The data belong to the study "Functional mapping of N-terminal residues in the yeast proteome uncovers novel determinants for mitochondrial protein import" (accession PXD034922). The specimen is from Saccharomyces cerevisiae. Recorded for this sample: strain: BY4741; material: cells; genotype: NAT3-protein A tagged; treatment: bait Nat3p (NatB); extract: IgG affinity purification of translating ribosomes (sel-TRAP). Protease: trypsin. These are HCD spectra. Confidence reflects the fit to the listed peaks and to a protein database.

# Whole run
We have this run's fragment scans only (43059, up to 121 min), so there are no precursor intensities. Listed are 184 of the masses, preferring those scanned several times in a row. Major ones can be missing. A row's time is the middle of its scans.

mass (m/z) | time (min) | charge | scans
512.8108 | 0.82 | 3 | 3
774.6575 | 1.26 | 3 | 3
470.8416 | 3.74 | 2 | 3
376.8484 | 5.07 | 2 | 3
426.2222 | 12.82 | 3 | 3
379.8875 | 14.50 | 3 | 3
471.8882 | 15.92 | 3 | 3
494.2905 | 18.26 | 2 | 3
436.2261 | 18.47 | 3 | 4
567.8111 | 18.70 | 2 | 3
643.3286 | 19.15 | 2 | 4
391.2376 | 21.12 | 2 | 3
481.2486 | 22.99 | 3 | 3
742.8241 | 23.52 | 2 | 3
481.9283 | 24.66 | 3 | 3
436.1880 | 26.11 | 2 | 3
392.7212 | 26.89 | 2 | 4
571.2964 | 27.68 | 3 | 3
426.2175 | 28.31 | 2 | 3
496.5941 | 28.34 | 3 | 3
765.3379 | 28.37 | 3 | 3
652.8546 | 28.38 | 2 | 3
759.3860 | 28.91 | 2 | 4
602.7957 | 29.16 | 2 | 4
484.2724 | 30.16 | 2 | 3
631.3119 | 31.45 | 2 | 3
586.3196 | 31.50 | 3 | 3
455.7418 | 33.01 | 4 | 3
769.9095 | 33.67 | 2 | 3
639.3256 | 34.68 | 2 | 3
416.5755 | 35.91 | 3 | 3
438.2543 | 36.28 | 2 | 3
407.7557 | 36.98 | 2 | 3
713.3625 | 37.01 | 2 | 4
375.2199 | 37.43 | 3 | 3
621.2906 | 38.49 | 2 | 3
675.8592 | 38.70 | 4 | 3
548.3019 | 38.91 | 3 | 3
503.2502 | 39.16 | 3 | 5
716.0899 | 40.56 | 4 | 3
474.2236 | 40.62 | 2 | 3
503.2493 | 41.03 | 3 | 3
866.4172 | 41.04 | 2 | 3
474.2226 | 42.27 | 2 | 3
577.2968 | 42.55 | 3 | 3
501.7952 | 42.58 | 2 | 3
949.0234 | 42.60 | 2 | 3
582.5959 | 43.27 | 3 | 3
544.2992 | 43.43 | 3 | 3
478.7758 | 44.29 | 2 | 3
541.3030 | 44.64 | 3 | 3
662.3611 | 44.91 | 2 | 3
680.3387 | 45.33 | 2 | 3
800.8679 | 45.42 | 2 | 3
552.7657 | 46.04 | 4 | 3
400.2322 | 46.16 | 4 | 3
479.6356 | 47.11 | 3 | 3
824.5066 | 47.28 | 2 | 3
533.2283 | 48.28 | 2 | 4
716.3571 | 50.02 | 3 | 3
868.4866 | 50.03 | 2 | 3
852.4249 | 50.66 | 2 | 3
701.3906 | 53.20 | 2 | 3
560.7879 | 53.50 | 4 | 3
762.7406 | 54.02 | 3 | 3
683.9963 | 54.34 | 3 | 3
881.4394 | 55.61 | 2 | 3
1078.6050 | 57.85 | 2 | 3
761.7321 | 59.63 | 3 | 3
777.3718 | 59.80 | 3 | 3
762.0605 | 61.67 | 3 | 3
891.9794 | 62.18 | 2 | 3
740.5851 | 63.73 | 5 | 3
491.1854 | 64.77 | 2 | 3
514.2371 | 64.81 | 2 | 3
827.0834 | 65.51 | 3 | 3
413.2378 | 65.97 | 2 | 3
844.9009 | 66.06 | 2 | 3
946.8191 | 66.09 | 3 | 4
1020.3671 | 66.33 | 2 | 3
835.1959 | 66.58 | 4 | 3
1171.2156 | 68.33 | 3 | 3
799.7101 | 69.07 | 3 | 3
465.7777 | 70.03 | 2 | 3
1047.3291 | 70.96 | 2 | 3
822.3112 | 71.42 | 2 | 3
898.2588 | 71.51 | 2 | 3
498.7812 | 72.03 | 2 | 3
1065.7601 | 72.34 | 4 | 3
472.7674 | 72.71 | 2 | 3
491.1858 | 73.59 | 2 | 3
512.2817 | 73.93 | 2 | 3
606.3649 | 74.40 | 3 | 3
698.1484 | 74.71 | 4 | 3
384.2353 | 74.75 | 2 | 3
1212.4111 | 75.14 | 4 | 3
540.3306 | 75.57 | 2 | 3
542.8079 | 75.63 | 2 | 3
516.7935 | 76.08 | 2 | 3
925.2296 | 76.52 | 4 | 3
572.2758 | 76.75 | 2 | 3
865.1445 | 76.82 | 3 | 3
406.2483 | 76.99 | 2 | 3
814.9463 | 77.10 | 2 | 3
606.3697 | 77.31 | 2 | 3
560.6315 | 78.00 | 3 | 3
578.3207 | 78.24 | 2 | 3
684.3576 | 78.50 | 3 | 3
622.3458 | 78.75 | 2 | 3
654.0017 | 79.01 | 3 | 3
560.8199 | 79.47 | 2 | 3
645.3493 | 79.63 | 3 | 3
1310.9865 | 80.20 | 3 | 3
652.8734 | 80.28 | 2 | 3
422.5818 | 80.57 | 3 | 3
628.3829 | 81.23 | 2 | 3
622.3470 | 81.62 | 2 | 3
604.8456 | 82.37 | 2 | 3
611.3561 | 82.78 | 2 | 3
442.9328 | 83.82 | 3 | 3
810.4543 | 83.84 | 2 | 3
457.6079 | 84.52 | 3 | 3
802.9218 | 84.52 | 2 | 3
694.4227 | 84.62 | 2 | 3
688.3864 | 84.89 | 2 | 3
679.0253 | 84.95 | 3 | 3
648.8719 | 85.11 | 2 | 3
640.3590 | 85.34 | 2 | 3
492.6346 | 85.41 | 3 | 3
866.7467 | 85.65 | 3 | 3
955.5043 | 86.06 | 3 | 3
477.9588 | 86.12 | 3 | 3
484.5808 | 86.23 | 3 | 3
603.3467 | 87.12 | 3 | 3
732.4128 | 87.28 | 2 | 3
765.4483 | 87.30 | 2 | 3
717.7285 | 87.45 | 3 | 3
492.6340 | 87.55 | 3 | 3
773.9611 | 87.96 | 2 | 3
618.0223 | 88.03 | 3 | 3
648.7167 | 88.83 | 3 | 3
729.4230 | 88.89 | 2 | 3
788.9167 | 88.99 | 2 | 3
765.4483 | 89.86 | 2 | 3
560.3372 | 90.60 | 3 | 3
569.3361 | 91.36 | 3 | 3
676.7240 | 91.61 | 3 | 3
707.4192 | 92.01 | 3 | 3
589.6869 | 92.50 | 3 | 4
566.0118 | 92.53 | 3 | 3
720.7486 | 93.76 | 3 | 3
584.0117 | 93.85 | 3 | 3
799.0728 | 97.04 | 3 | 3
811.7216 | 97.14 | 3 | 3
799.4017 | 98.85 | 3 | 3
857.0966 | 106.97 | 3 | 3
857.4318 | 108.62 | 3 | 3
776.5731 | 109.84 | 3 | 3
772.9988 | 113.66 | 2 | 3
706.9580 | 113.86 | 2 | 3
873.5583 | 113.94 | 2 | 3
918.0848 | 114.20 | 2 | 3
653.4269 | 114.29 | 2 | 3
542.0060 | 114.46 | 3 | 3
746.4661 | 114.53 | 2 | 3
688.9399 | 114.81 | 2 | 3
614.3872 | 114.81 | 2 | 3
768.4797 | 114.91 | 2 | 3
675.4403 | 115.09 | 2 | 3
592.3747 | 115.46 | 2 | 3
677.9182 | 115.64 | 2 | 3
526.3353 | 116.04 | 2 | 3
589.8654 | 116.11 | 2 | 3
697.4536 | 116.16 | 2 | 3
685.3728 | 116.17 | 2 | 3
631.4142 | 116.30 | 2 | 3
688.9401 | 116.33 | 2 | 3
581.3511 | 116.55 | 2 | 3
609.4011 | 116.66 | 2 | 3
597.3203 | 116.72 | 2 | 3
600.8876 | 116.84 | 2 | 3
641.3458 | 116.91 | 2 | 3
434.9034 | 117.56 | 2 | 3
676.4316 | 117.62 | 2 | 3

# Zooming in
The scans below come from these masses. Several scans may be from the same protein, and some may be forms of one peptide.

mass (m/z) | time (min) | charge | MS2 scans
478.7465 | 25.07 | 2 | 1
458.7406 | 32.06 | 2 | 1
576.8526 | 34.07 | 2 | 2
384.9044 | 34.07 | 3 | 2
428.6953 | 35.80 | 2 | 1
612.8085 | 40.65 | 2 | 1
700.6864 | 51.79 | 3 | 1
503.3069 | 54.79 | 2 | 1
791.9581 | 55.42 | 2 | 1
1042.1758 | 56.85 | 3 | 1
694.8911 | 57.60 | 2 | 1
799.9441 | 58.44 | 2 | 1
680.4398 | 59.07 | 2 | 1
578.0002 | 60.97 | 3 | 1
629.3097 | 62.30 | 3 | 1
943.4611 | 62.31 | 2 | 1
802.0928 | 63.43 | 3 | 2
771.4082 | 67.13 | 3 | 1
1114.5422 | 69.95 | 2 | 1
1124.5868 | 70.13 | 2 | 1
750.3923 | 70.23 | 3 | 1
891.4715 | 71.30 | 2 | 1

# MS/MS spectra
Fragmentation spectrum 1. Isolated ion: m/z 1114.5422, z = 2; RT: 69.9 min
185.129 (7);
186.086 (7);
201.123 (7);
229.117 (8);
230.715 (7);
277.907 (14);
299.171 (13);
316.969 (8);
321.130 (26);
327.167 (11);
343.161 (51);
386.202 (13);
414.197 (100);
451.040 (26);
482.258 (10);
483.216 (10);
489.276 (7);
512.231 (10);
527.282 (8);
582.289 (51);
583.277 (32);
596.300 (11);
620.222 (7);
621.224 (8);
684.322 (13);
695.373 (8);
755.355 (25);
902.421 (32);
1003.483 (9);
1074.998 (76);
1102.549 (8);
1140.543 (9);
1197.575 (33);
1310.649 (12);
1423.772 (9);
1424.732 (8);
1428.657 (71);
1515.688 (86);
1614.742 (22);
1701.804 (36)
Identified fragments:
- 512.231: y4
- 583.277: y5
- 684.322: y6
- 755.355: y7
- 902.421: y8
- 1102.549: y10
- 1428.657: y13
- 1515.688: y14
- 1614.742: y15
- 1701.804: y16
- 229.117: b2
- 343.161: b3
- 414.197: b4
- 527.282: b5
- 596.300: b6-18
- 695.373: b7-18
- 201.123: a2
- 386.202: a4
- 185.129: internal AL
- 186.086: internal NA
- 299.171: internal INA
Call: DINALSVSPNDSIFATASYDK (99%)
From: U3 small nucleolar RNA-associated protein 13 (UTP13, Q05946)

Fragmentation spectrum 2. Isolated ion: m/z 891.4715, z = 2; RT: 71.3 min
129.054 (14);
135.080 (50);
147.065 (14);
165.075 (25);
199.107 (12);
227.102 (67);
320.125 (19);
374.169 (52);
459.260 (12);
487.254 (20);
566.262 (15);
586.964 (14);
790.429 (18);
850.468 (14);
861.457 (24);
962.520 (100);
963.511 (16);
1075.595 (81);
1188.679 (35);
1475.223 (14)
Identified fragments:
- 790.429: y7
- 861.457: y8
- 962.520: y9
- 1075.595: y10
- 1188.679: y11
- 199.107: internal PE-28
- 227.102: internal PE
- 374.169: internal PEF
- 487.254: internal PEFL
Call: GYPEFLLTASNDLTIK (90%)
From: U3 small nucleolar RNA-associated protein 13 (UTP13, Q05946)

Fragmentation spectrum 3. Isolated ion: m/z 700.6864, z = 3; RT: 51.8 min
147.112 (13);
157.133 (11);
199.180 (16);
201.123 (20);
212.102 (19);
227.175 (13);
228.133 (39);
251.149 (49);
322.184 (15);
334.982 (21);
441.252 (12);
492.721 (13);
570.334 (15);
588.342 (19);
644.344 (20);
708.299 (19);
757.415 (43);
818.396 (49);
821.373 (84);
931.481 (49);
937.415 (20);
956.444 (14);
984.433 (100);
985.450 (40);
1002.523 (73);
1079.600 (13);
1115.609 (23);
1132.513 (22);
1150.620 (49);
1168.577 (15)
Identified fragments:
- 147.112: y1
- 588.342: y5
- 818.396: y7
- 931.481: y8
- 1002.523: y9
- 1115.609: y10
- 708.299: b6
- 821.373: b7
- 984.433: b8
- 492.721: b8^2
- 1168.577: b10
- 570.334: y5-18
- 956.444: a8
Call: GRDSEYLYLALDDDRLGK selected as M+1 (90%)
From: rRNA biogenesis protein RRP5 (RRP5, Q05022)

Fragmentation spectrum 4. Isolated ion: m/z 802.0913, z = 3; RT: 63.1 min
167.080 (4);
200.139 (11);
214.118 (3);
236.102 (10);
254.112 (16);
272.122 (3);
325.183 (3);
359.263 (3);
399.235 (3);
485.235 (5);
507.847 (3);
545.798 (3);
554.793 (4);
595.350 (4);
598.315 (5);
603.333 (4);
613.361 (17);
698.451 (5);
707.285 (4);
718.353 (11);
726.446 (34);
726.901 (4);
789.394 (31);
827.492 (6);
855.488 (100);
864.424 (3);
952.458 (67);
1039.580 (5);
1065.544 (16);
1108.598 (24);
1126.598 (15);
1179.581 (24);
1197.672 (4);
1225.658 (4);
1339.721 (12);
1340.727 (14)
Identified fragments:
- 359.263: y3
- 603.333: y5
- 718.353: y6
- 789.394: y7
- 952.458: y8
- 1065.544: y9
- 1179.581: y10
- 399.235: b3
- 613.361: b5
- 726.446: b6
- 855.488: b7
- 1039.580: b9
- 1126.598: b10
- 1225.658: b11
- 1339.721: b12
- 726.901: b13^2
- 595.350: b5-18
- 1108.598: b10-18
- 554.793: b10-18^2
- 698.451: a6
- 827.492: a7
- 1197.672: a11
- 214.118: internal VN
- 254.112: internal PSS-18
- 272.122: internal PSS
- 485.235: internal PSSVN
- 598.315: internal PSSVNI
- 1340.727: b12+i
Call: RIELTIEPSSVNIYADEDLVK (99%)
From: rRNA biogenesis protein RRP5 (RRP5, Q05022)

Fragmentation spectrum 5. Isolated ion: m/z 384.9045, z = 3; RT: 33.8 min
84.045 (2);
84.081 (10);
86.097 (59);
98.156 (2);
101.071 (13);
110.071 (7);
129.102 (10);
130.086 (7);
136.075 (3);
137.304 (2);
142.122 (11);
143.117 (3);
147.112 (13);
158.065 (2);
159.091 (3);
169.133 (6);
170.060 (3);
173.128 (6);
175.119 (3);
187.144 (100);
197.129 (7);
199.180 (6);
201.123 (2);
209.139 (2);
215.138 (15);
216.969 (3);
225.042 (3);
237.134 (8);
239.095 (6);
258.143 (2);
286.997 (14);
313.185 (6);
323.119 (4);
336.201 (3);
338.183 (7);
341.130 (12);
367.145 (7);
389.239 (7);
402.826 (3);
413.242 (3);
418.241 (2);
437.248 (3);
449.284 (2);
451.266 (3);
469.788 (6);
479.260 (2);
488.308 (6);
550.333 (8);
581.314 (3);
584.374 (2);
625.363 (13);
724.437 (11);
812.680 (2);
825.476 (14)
Identified fragments:
- 147.112: y1
- 389.239: y3
- 488.308: y4
- 625.363: y5
- 313.185: y5^2
- 724.437: y6
- 825.476: y7
- 413.242: y7^2
- 469.788: y8^2
- 215.138: b2
- 129.102: y1-18
- 130.086: y1-17
- 258.143: y2-18
- 197.129: b2-18
- 187.144: a2
- 173.128: internal TV-28
- 201.123: internal TV
- 209.139: internal VH-28
- 237.134: internal VH
- 336.201: internal VHV
- 338.183: internal TVH
- 437.248: internal TVHV
- 449.284: internal VHVI
- 451.266: internal ITVH
- 479.260: internal HVIE
- 84.045: E-18 immonium
- 84.081: K-17 immonium
- 86.097: L/I immonium
- 110.071: H immonium
Call: TIITVHVIEK (99%)
From: rRNA biogenesis protein RRP5 (RRP5, Q05022)

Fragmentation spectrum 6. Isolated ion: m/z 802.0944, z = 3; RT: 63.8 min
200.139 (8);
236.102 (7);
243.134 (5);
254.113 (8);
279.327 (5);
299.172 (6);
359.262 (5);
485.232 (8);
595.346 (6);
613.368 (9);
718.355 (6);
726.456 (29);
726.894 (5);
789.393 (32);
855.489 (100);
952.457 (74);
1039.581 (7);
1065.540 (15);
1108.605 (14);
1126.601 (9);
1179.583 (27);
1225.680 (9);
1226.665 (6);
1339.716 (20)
Same precursor as scan 4. Shared peaks include scan 4's b12, b13^2, y3, y6, y7, y8, y9 and y10.
Identified fragments:
- 359.262: y3
- 718.355: y6
- 789.393: y7
- 952.457: y8
- 1065.540: y9
- 1179.583: y10
- 613.368: b5
- 726.456: b6
- 855.489: b7
- 1039.581: b9
- 1126.601: b10
- 1225.680: b11
- 1339.716: b12
- 726.894: b13^2
- 595.346: b5-18
- 1108.605: b10-18
- 243.134: internal IE
- 485.232: internal PSSVN
Call: RIELTIEPSSVNIYADEDLVK (99%)
From: rRNA biogenesis protein RRP5 (RRP5, Q05022)

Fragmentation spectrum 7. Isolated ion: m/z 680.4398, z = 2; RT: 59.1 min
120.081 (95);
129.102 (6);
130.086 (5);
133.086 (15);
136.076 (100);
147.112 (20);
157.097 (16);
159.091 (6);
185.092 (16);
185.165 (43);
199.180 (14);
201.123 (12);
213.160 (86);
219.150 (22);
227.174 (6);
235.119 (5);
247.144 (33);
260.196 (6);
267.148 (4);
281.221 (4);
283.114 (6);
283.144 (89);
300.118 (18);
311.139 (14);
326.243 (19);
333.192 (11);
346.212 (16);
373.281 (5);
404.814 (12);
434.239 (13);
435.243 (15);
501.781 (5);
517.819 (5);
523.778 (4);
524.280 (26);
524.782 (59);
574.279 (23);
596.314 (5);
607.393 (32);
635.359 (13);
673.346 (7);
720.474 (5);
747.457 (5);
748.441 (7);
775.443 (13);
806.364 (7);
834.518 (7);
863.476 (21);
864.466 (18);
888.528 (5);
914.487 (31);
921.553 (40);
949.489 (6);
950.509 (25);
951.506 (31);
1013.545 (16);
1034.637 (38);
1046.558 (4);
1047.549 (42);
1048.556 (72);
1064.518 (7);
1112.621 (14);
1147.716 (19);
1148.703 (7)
Identified fragments:
- 147.112: y1
- 260.196: y2
- 373.281: y3
- 607.393: y5
- 720.474: y6
- 834.518: y7
- 921.553: y8
- 1034.637: y9
- 517.819: y9^2
- 1147.716: y10
- 213.160: b2
- 326.243: b3
- 129.102: y1-18
- 130.086: y1-17
- 185.165: a2
Call: VLILSNLPHILK (99%)
From: rRNA biogenesis protein RRP5 (RRP5, Q05022)

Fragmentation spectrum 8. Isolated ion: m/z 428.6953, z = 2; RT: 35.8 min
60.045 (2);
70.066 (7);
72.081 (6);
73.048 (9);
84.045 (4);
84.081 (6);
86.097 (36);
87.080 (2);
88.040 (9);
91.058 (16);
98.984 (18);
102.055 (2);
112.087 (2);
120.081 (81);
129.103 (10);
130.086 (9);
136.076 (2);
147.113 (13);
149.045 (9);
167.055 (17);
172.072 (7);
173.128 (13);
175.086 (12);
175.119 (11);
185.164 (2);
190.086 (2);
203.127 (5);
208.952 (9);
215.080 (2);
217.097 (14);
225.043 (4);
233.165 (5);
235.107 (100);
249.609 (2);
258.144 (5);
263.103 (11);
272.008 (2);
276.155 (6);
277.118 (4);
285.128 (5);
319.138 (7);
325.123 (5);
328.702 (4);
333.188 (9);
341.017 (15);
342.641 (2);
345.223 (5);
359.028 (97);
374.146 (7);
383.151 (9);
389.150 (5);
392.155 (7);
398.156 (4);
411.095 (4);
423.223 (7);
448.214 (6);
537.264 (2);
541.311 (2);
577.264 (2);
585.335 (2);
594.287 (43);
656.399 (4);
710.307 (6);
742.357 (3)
Identified fragments:
- 147.113: y1
- 276.155: y2
- 423.223: y3
- 537.264: y4
- 594.287: y5
- 263.103: b2
- 129.103: y1-18
- 130.086: y1-17
- 258.144: y2-18
- 577.264: y5-17
- 88.040: a1
- 235.107: a2
- 319.138: internal FGN
- 84.045: E-18 immonium
- 84.081: K-17 immonium
- 102.055: E immonium
- 120.081: F immonium
Call: DFGNFEK (98%)
From: rRNA biogenesis protein RRP5 (RRP5, Q05022)

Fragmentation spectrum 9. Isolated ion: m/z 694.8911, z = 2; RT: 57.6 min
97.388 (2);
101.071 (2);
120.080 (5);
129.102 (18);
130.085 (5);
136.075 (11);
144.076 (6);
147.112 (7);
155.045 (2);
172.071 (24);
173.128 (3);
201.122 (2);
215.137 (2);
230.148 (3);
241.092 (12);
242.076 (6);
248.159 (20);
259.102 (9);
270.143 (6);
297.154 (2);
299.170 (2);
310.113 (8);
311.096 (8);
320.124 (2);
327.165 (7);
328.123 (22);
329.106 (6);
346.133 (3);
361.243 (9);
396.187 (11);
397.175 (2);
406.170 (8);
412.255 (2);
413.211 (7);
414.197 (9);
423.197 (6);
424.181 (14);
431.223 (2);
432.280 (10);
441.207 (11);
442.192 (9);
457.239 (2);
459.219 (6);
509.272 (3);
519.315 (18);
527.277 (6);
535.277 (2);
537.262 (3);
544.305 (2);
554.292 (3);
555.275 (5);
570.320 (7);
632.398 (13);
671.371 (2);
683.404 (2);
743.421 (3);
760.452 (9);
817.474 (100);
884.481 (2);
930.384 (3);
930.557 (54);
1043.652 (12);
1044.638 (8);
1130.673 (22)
Identified fragments:
- 147.112: y1
- 248.159: y2
- 361.243: y3
- 432.280: y4
- 519.315: y5
- 632.398: y6
- 760.452: y7
- 817.474: y8
- 930.557: y9
- 1043.652: y10
- 1130.673: y11
- 172.071: b2
- 259.102: b3
- 346.133: b4
- 459.219: b5
- 129.102: y1-18
- 130.085: y1-17
- 230.148: y2-18
- 743.421: y7-17
- 155.045: b2-17
- 241.092: b3-18
- 242.076: b3-17
- 328.123: b4-18
- 329.106: b4-17
- 441.207: b5-18
- 442.192: b5-17
- 554.292: b6-18
- 555.275: b6-17
- 144.076: a2
- 431.223: a5
- 173.128: internal SL-28
- 201.122: internal SL
- 215.137: internal IT
- 299.170: internal LGQ
- 412.255: internal LLGQ
- 101.071: Q immonium
Call: NGSSLLGQISAITK (99%)
From: rRNA biogenesis protein RRP5 (RRP5, Q05022)

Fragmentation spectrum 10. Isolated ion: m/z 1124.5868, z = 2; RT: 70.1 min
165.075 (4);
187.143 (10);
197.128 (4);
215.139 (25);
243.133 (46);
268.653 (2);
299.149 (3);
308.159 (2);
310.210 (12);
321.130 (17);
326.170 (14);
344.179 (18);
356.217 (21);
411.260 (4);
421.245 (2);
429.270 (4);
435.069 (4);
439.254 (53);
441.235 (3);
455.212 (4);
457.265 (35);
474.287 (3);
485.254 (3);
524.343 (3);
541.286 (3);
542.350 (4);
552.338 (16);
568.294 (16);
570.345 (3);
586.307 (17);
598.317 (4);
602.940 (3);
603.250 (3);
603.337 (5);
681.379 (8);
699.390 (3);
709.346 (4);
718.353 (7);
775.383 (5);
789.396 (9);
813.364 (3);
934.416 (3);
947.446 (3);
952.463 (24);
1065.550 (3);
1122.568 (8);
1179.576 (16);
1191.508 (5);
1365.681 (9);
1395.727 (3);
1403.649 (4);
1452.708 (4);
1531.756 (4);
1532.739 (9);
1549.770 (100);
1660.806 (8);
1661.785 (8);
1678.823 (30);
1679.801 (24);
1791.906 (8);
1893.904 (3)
Compared with scan 4, this peptide measures about 156.09 Da lighter. Shared peaks include scan 4's y5, y6, y7, y8, y9 and y10. Moved by the same mass: scan 4's b5 to 457.265 (b4 here), b6 to 570.345 (b5 here), b7 to 699.390 (b6 here).
Identified fragments:
- 474.287: y4
- 603.337: y5
- 718.353: y6
- 789.396: y7
- 952.463: y8
- 1065.550: y9
- 1179.576: y10
- 1365.681: y12
- 1452.708: y13
- 1549.770: y14
- 775.383: y14^2
- 1678.823: y15
- 1791.906: y16
- 243.133: b2
- 356.217: b3
- 457.265: b4
- 570.345: b5
- 699.390: b6
- 586.307: y5-17
- 1531.756: y14-18
- 1532.739: y14-17
- 1660.806: y15-18
- 1661.785: y15-17
- 439.254: b4-18
- 552.338: b5-18
- 681.379: b6-18
- 215.139: a2
- 429.270: a4
- 542.350: a5
- 326.170: internal ELT-18
- 344.179: internal ELT
- 441.235: internal TIEP
- 598.317: internal PSSVNI
Call: IELTIEPSSVNIYADEDLVK (99%)
From: rRNA biogenesis protein RRP5 (RRP5, Q05022)

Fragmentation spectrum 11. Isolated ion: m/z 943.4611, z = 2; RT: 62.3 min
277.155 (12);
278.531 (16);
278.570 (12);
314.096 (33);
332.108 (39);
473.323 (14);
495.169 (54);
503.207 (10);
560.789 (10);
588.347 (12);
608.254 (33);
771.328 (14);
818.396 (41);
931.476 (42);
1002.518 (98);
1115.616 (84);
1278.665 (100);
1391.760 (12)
Identified fragments:
- 473.323: y4
- 588.347: y5
- 818.396: y7
- 931.476: y8
- 1002.518: y9
- 1115.616: y10
- 1278.665: y11
- 1391.760: y12
- 332.108: b3
- 495.169: b4
- 608.254: b5
- 771.328: b6
- 314.096: b3-18
- 277.155: internal YL
Call: DSEYLYLALDDDRLGK (99%)
From: rRNA biogenesis protein RRP5 (RRP5, Q05022)

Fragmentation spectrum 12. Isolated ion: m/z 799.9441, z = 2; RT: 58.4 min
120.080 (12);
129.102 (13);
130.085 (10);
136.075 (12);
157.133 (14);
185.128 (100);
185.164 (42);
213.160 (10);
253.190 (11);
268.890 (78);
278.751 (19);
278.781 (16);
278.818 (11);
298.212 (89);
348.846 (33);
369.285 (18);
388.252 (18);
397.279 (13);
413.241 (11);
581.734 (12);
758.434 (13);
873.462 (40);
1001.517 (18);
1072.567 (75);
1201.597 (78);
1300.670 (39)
Identified fragments:
- 388.252: y3
- 758.434: y6
- 873.462: y7
- 1001.517: y8
- 1072.567: y9
- 1201.597: y10
- 1300.670: y11
- 185.128: b2
- 298.212: b3
- 397.279: b4
- 129.102: y1-18
- 130.085: y1-17
- 157.133: a2
- 369.285: a4
- 185.164: internal LV-28
- 213.160: internal LV
Call: LALVEAQDELQQLK selected as M+1 (99%)
From: Structural maintenance of chromosomes protein 6 (SMC6, Q12749)

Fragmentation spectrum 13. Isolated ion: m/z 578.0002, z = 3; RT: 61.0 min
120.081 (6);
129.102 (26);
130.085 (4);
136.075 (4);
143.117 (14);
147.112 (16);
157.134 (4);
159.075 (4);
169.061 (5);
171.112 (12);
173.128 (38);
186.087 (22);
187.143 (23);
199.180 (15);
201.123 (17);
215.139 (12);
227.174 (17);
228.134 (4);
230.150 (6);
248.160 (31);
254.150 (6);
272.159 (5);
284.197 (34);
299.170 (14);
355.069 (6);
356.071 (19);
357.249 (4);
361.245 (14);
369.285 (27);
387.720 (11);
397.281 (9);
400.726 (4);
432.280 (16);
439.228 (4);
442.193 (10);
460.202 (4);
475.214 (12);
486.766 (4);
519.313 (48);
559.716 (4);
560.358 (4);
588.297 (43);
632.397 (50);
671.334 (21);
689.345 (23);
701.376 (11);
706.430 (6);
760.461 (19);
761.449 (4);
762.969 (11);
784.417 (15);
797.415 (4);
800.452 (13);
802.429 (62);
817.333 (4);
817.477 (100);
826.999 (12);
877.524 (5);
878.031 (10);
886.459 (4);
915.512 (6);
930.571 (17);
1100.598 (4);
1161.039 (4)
Compared with scan 9, this peptide measures about 343.21 Da heavier. The peaks in common include that scan's y1, y2, y3, y4, y5, y6, y7 and y8. Shifted by that mass: that scan's b4 to 689.345 (b7 here), b5 to 802.429 (b8 here).
Identified fragments:
- 147.112: y1
- 248.160: y2
- 361.245: y3
- 432.280: y4
- 519.313: y5
- 632.397: y6
- 760.461: y7
- 817.477: y8
- 215.139: b2
- 689.345: b7
- 802.429: b8
- 915.512: b9
- 486.766: b10^2
- 1100.598: b11
- 129.102: y1-18
- 130.085: y1-17
- 230.150: y2-18
- 800.452: y8-17
- 400.726: y8-17^2
- 671.334: b7-18
- 784.417: b8-18
- 187.143: a2
- 143.117: internal LG-28
- 159.075: internal SA
- 171.112: internal LG
- 173.128: internal SL-28
- 186.087: internal GQ
- 199.180: internal LL-28
- 201.123: internal SL
- 227.174: internal LL
- 254.150: internal ISA-18
- 272.159: internal ISA
- 284.197: internal LLG
- 299.170: internal LGQ
Call: TLKN[Deamidated]GSSLLGQISAITK (90%)
From: rRNA biogenesis protein RRP5 (RRP5, Q05022)

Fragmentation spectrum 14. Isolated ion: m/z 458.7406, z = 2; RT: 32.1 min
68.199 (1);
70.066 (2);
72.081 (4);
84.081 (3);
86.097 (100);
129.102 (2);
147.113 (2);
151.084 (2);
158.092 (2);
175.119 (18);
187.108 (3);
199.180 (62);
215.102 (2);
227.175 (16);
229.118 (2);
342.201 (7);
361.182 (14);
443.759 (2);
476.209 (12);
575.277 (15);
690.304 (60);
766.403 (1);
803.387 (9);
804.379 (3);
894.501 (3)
Identified fragments:
- 175.119: y1
- 361.182: y3
- 476.209: y4
- 575.277: y5
- 690.304: y6
- 803.387: y7
- 227.175: b2
- 342.201: b3
- 158.092: y1-17
- 199.180: a2
- 187.108: internal DV-28
- 215.102: internal DV
- 229.118: internal LD
- 72.081: V immonium
- 86.097: L/I immonium
Call: LLDVDADR (99%)
From: rRNA biogenesis protein RRP5 (RRP5, Q05022)

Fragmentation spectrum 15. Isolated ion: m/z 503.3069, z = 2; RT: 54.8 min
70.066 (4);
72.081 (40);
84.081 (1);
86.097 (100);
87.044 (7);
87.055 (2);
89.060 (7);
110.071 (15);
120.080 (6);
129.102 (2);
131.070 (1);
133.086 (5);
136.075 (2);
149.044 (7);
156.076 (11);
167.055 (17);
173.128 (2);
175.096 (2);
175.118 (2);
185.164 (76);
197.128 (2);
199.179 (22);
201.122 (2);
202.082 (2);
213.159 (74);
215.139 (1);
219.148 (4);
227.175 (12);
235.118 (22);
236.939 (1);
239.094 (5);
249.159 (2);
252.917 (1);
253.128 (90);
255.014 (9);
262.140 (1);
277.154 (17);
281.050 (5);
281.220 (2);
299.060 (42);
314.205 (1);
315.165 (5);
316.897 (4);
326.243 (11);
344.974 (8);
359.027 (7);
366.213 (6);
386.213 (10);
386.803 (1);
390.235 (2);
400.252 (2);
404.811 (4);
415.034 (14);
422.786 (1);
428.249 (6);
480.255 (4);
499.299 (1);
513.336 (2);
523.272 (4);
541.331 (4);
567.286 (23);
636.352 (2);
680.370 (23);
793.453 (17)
Relative to scan 7, this peptide measures about 354.27 Da lighter. Shared peaks include that scan's b2 and b3. Moved by the same mass: that scan's y5 to 253.128 (y2 here), y6 to 366.213 (y3 here), y7 to 480.255 (y4 here), y8 to 567.286 (y5 here), y9 to 680.370 (y6 here).
Identified fragments:
- 156.076: y1
- 253.128: y2
- 366.213: y3
- 480.255: y4
- 567.286: y5
- 680.370: y6
- 793.453: y7
- 213.159: b2
- 326.243: b3
- 235.118: y2-18
- 185.164: a2
- 173.128: internal LS-28
- 199.179: internal LI-28
- 201.122: internal LS
- 202.082: internal SN
- 227.175: internal LI
- 314.205: internal ILS
- 315.165: internal LSN
- 428.249: internal ILSN
- 70.066: P immonium
- 72.081: V immonium
- 86.097: L/I immonium
- 87.055: N immonium
- 110.071: H immonium
Call: VLILSNLPH (99%)
From: rRNA biogenesis protein RRP5 (RRP5, Q05022)

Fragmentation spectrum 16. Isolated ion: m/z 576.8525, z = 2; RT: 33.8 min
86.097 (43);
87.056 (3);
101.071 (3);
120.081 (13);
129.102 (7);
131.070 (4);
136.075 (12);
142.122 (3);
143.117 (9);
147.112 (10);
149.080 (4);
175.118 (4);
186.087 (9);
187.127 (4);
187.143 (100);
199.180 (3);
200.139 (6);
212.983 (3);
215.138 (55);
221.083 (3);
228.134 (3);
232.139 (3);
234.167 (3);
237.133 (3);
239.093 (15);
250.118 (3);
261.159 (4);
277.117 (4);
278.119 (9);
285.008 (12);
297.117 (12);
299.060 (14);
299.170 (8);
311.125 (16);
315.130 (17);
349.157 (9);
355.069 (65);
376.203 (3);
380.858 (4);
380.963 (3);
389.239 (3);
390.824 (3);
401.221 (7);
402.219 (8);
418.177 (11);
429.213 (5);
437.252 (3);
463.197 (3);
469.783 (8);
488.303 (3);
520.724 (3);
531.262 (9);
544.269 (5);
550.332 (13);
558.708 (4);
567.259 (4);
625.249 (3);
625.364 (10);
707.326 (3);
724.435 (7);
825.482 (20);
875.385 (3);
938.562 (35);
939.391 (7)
The same neutral mass as scan 5, at another charge and at about the same time. Shared peaks include scan 5's b2, y1, y3, y4, y5, y6, y7 and y8^2.
Identified fragments:
- 147.112: y1
- 389.239: y3
- 488.303: y4
- 625.364: y5
- 724.435: y6
- 825.482: y7
- 938.562: y8
- 469.783: y8^2
- 215.138: b2
- 129.102: y1-18
- 187.143: a2
- 237.133: internal VH
- 437.252: internal TVHV
- 86.097: L/I immonium
Call: TIITVHVIEK (99%)
From: rRNA biogenesis protein RRP5 (RRP5, Q05022)

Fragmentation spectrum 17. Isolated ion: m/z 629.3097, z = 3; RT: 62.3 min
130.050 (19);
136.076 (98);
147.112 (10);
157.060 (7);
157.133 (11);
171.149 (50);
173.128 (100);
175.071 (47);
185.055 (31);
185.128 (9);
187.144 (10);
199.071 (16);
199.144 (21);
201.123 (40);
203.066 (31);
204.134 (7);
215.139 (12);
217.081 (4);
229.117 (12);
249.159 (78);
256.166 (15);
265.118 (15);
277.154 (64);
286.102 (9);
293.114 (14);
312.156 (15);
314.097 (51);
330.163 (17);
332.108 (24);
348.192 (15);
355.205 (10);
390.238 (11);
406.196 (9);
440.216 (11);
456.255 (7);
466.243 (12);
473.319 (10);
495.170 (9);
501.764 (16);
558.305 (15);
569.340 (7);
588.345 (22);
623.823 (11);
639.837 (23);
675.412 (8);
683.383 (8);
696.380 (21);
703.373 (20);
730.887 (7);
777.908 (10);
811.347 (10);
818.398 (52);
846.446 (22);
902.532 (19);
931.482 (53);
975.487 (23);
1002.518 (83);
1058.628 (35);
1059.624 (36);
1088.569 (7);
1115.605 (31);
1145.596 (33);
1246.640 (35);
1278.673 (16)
The same neutral mass as scan 11, in a different charge state and at about the same time. Recurring here: scan 11's b4, y4, y5, y7, y8, y9, y10 and y11.
Identified fragments:
- 147.112: y1
- 204.134: y2
- 473.319: y4
- 588.345: y5
- 703.373: y6
- 818.398: y7
- 931.482: y8
- 466.243: y8^2
- 1002.518: y9
- 501.764: y9^2
- 1115.605: y10
- 558.305: y10^2
- 1278.673: y11
- 639.837: y11^2
- 696.380: y12^2
- 777.908: y13^2
- 203.066: b2
- 332.108: b3
- 495.170: b4
- 185.055: b2-18
- 314.097: b3-18
- 175.071: a2
- 157.133: internal LA-28
- 185.128: internal LA
- 199.071: internal SE-18
- 201.123: internal LD-28
- 217.081: internal SE
- 229.117: internal LD
- 249.159: internal YL-28
- 265.118: internal EY-28
- 277.154: internal YL
- 293.114: internal EY
- 348.192: internal YLA
- 390.238: internal LYL
- 406.196: internal EYL
- 440.216: internal YLY
- 136.076: Y immonium
Call: DSEYLYLALDDDRLGK (99%)
From: rRNA biogenesis protein RRP5 (RRP5, Q05022)

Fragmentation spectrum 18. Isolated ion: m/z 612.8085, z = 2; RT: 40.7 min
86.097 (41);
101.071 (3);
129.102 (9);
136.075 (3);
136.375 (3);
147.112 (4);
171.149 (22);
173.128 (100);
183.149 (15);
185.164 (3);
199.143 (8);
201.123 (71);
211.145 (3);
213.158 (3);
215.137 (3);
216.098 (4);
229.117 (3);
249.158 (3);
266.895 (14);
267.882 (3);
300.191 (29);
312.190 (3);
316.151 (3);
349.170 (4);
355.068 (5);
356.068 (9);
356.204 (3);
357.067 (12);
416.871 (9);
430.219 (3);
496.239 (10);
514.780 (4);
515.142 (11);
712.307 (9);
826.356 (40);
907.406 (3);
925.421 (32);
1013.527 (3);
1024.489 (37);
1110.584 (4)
Identified fragments:
- 147.112: y1
- 349.170: y3
- 496.239: y4
- 712.307: y6
- 826.356: y7
- 925.421: y8
- 1024.489: y9
- 201.123: b2
- 300.191: b3
- 129.102: y1-18
- 907.406: y8-18
- 173.128: a2
- 171.149: internal VV-28
- 185.164: internal IV-28
- 199.143: internal VV
- 213.158: internal IV
- 216.098: internal NT
- 86.097: L/I immonium
Call: SIVVNTDFSDK (99%)
From: rRNA biogenesis protein RRP5 (RRP5, Q05022)

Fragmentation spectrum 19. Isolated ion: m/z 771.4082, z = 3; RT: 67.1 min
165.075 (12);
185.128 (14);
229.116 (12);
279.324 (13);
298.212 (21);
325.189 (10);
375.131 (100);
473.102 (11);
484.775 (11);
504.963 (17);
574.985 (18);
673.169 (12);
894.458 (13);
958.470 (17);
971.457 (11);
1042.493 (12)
Identified fragments:
- 958.470: y16^2
- 185.128: b2
- 298.212: b3
Call: LALVEAQDELQQLKEDINSR (60%)
From: Structural maintenance of chromosomes protein 6 (SMC6, Q12749), if the peptide is right

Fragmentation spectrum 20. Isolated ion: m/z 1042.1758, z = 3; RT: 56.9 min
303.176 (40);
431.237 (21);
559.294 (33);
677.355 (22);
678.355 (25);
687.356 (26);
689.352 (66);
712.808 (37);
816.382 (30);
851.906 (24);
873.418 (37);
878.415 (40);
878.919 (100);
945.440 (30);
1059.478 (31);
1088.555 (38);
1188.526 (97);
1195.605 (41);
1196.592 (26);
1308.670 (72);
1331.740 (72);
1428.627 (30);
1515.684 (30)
Identified fragments:
- 303.176: y2
- 431.237: y3
- 559.294: y4
- 687.356: y5
- 816.382: y6
- 945.440: y7
- 1059.478: y8
- 1188.526: y9
- 1515.684: y12
- 1195.605: b10
- 1308.670: b11
- 689.352: b12-18^2
Call: RPIEQVDDELLSLTAQQENEEQQQQR (90%)
From: Structural maintenance of chromosomes protein 6 (SMC6, Q12749)

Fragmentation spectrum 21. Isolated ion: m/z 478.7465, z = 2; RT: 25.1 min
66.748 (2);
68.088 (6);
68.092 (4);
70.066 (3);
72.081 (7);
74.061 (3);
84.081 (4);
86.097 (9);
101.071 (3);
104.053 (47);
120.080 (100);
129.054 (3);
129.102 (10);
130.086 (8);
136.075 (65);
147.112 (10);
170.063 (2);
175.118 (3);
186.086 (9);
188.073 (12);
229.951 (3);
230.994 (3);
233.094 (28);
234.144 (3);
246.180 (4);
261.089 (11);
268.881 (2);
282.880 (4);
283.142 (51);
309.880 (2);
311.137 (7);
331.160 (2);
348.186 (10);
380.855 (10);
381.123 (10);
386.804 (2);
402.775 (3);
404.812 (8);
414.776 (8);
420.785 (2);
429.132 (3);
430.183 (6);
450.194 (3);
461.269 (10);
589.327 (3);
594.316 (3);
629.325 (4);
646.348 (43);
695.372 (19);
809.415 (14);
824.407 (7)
Identified fragments:
- 147.112: y1
- 234.144: y2
- 348.186: y3
- 461.269: y4
- 589.327: y5
- 646.348: y6
- 809.415: y7
- 311.137: b2
- 129.102: y1-18
- 130.086: y1-17
- 331.160: y3-17
- 629.325: y6-17
- 283.142: a2
- 186.086: internal GQ
- 84.081: K-17 immonium
- 86.097: L/I immonium
- 101.071: Q immonium
- 120.080: F immonium
- 136.075: Y immonium
Call: FYGQLNSK (99%)
From: U3 small nucleolar RNA-associated protein 13 (UTP13, Q05946)

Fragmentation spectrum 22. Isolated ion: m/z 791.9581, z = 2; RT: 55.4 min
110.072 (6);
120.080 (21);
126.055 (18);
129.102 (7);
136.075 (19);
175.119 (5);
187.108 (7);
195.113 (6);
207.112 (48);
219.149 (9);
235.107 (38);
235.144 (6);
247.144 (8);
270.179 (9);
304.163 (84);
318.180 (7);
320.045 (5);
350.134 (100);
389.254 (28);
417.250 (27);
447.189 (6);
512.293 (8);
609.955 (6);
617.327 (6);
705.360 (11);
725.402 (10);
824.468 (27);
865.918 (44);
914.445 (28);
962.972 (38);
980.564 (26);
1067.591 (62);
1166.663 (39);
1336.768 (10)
Identified fragments:
- 175.119: y1
- 512.293: y4
- 725.402: y6
- 824.468: y7
- 980.564: y9
- 1067.591: y10
- 1166.663: y11
- 1336.768: y13
- 247.144: b2
- 304.163: b3
- 417.250: b4
- 219.149: a2
- 389.254: a4
- 187.108: internal VS
- 270.179: internal GLV
- 318.180: internal FGL
- 110.072: H immonium
- 120.080: F immonium
Call: VFGLVSGVVNVSHLR (99%)
From: rRNA biogenesis protein RRP5 (RRP5, Q05022)

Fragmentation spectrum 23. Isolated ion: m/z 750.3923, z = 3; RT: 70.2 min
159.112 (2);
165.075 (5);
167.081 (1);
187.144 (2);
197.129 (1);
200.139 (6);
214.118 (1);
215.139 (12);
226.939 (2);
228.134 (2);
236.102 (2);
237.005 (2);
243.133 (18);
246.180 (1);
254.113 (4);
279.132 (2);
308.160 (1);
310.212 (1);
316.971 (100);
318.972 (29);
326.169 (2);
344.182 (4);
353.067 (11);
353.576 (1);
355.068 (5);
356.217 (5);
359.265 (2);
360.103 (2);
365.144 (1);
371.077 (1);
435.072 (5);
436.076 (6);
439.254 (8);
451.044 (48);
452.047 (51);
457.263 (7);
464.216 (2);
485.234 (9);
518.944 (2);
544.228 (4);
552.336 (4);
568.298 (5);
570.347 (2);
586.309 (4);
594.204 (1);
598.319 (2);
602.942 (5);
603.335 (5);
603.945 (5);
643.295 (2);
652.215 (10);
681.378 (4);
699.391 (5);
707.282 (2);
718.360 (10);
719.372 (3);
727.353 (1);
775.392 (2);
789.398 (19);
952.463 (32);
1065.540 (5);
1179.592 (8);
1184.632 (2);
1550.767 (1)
Identified fragments:
- 246.180: y2
- 359.265: y3
- 603.335: y5
- 718.360: y6
- 789.398: y7
- 952.463: y8
- 1065.540: y9
- 1179.592: y10
- 775.392: y14^2
- 243.133: b2
- 356.217: b3
- 457.263: b4
- 570.347: b5
- 699.391: b6
- 586.309: y5-17
- 439.254: b4-18
- 552.336: b5-18
- 681.378: b6-18
- 215.139: a2
- 326.169: internal ELT-18
- 344.182: internal ELT
- 360.103: internal DED
- 485.234: internal PSSVN
- 598.319: internal PSSVNI
Call: IELTIEPSSVNIYADEDLVK selected as M+1 (99%)
From: rRNA biogenesis protein RRP5 (RRP5, Q05022)

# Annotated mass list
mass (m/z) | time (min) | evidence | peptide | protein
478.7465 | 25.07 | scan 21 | FYGQLNSK | UTP13
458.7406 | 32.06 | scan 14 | LLDVDADR | RRP5
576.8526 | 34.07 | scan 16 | TIITVHVIEK | RRP5
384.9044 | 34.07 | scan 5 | TIITVHVIEK | RRP5
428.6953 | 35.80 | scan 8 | DFGNFEK | RRP5
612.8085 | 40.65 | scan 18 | SIVVNTDFSDK | RRP5
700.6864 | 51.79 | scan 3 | GRDSEYLYLALDDDRLGK selected as M+1 | RRP5
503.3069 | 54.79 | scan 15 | VLILSNLPH | RRP5
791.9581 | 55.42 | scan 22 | VFGLVSGVVNVSHLR | RRP5
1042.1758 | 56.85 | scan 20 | RPIEQVDDELLSLTAQQENEEQQQQR | SMC6
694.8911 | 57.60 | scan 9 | NGSSLLGQISAITK | RRP5
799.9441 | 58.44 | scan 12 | LALVEAQDELQQLK selected as M+1 | SMC6
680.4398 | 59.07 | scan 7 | VLILSNLPHILK | RRP5
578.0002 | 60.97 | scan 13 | TLKN[Deamidated]GSSLLGQISAITK | RRP5
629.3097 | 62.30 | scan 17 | DSEYLYLALDDDRLGK | RRP5
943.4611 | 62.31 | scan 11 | DSEYLYLALDDDRLGK | RRP5
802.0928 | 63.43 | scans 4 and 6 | RIELTIEPSSVNIYADEDLVK | RRP5
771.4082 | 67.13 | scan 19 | LALVEAQDELQQLKEDINSR (uncertain) | SMC6, if the peptide is right
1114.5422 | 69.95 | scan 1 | DINALSVSPNDSIFATASYDK | UTP13
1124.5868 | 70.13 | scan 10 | IELTIEPSSVNIYADEDLVK | RRP5
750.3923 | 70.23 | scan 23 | IELTIEPSSVNIYADEDLVK selected as M+1 | RRP5
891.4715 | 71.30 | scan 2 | GYPEFLLTASNDLTIK | UTP13

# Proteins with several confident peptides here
- Scans 1, 2 and 21: 3 peptides of U3 small nucleolar RNA-associated protein 13 (UTP13, Q05946). These scans cover residues 152-159, 449-464 and 493-513 of its 817 residues.
- Scans 3, 4, 5, 6, 7, 8, 9, 10, 11, 13, 14, 15, 16, 17, 18, 22 and 23: 13 peptides of rRNA biogenesis protein RRP5 (RRP5, Q05022). These scans cover residues 115-131, 235-255, 288-294, 312-322, 357-371, 404-415, 442-459, 661-668 and 697-706 of its 1729 residues.
- Scans 12 and 20: 2 peptides of Structural maintenance of chromosomes protein 6 (SMC6, Q12749). These scans cover residues 10-35 and 814-827 of its 1114 residues. Scan 19 may belong here too.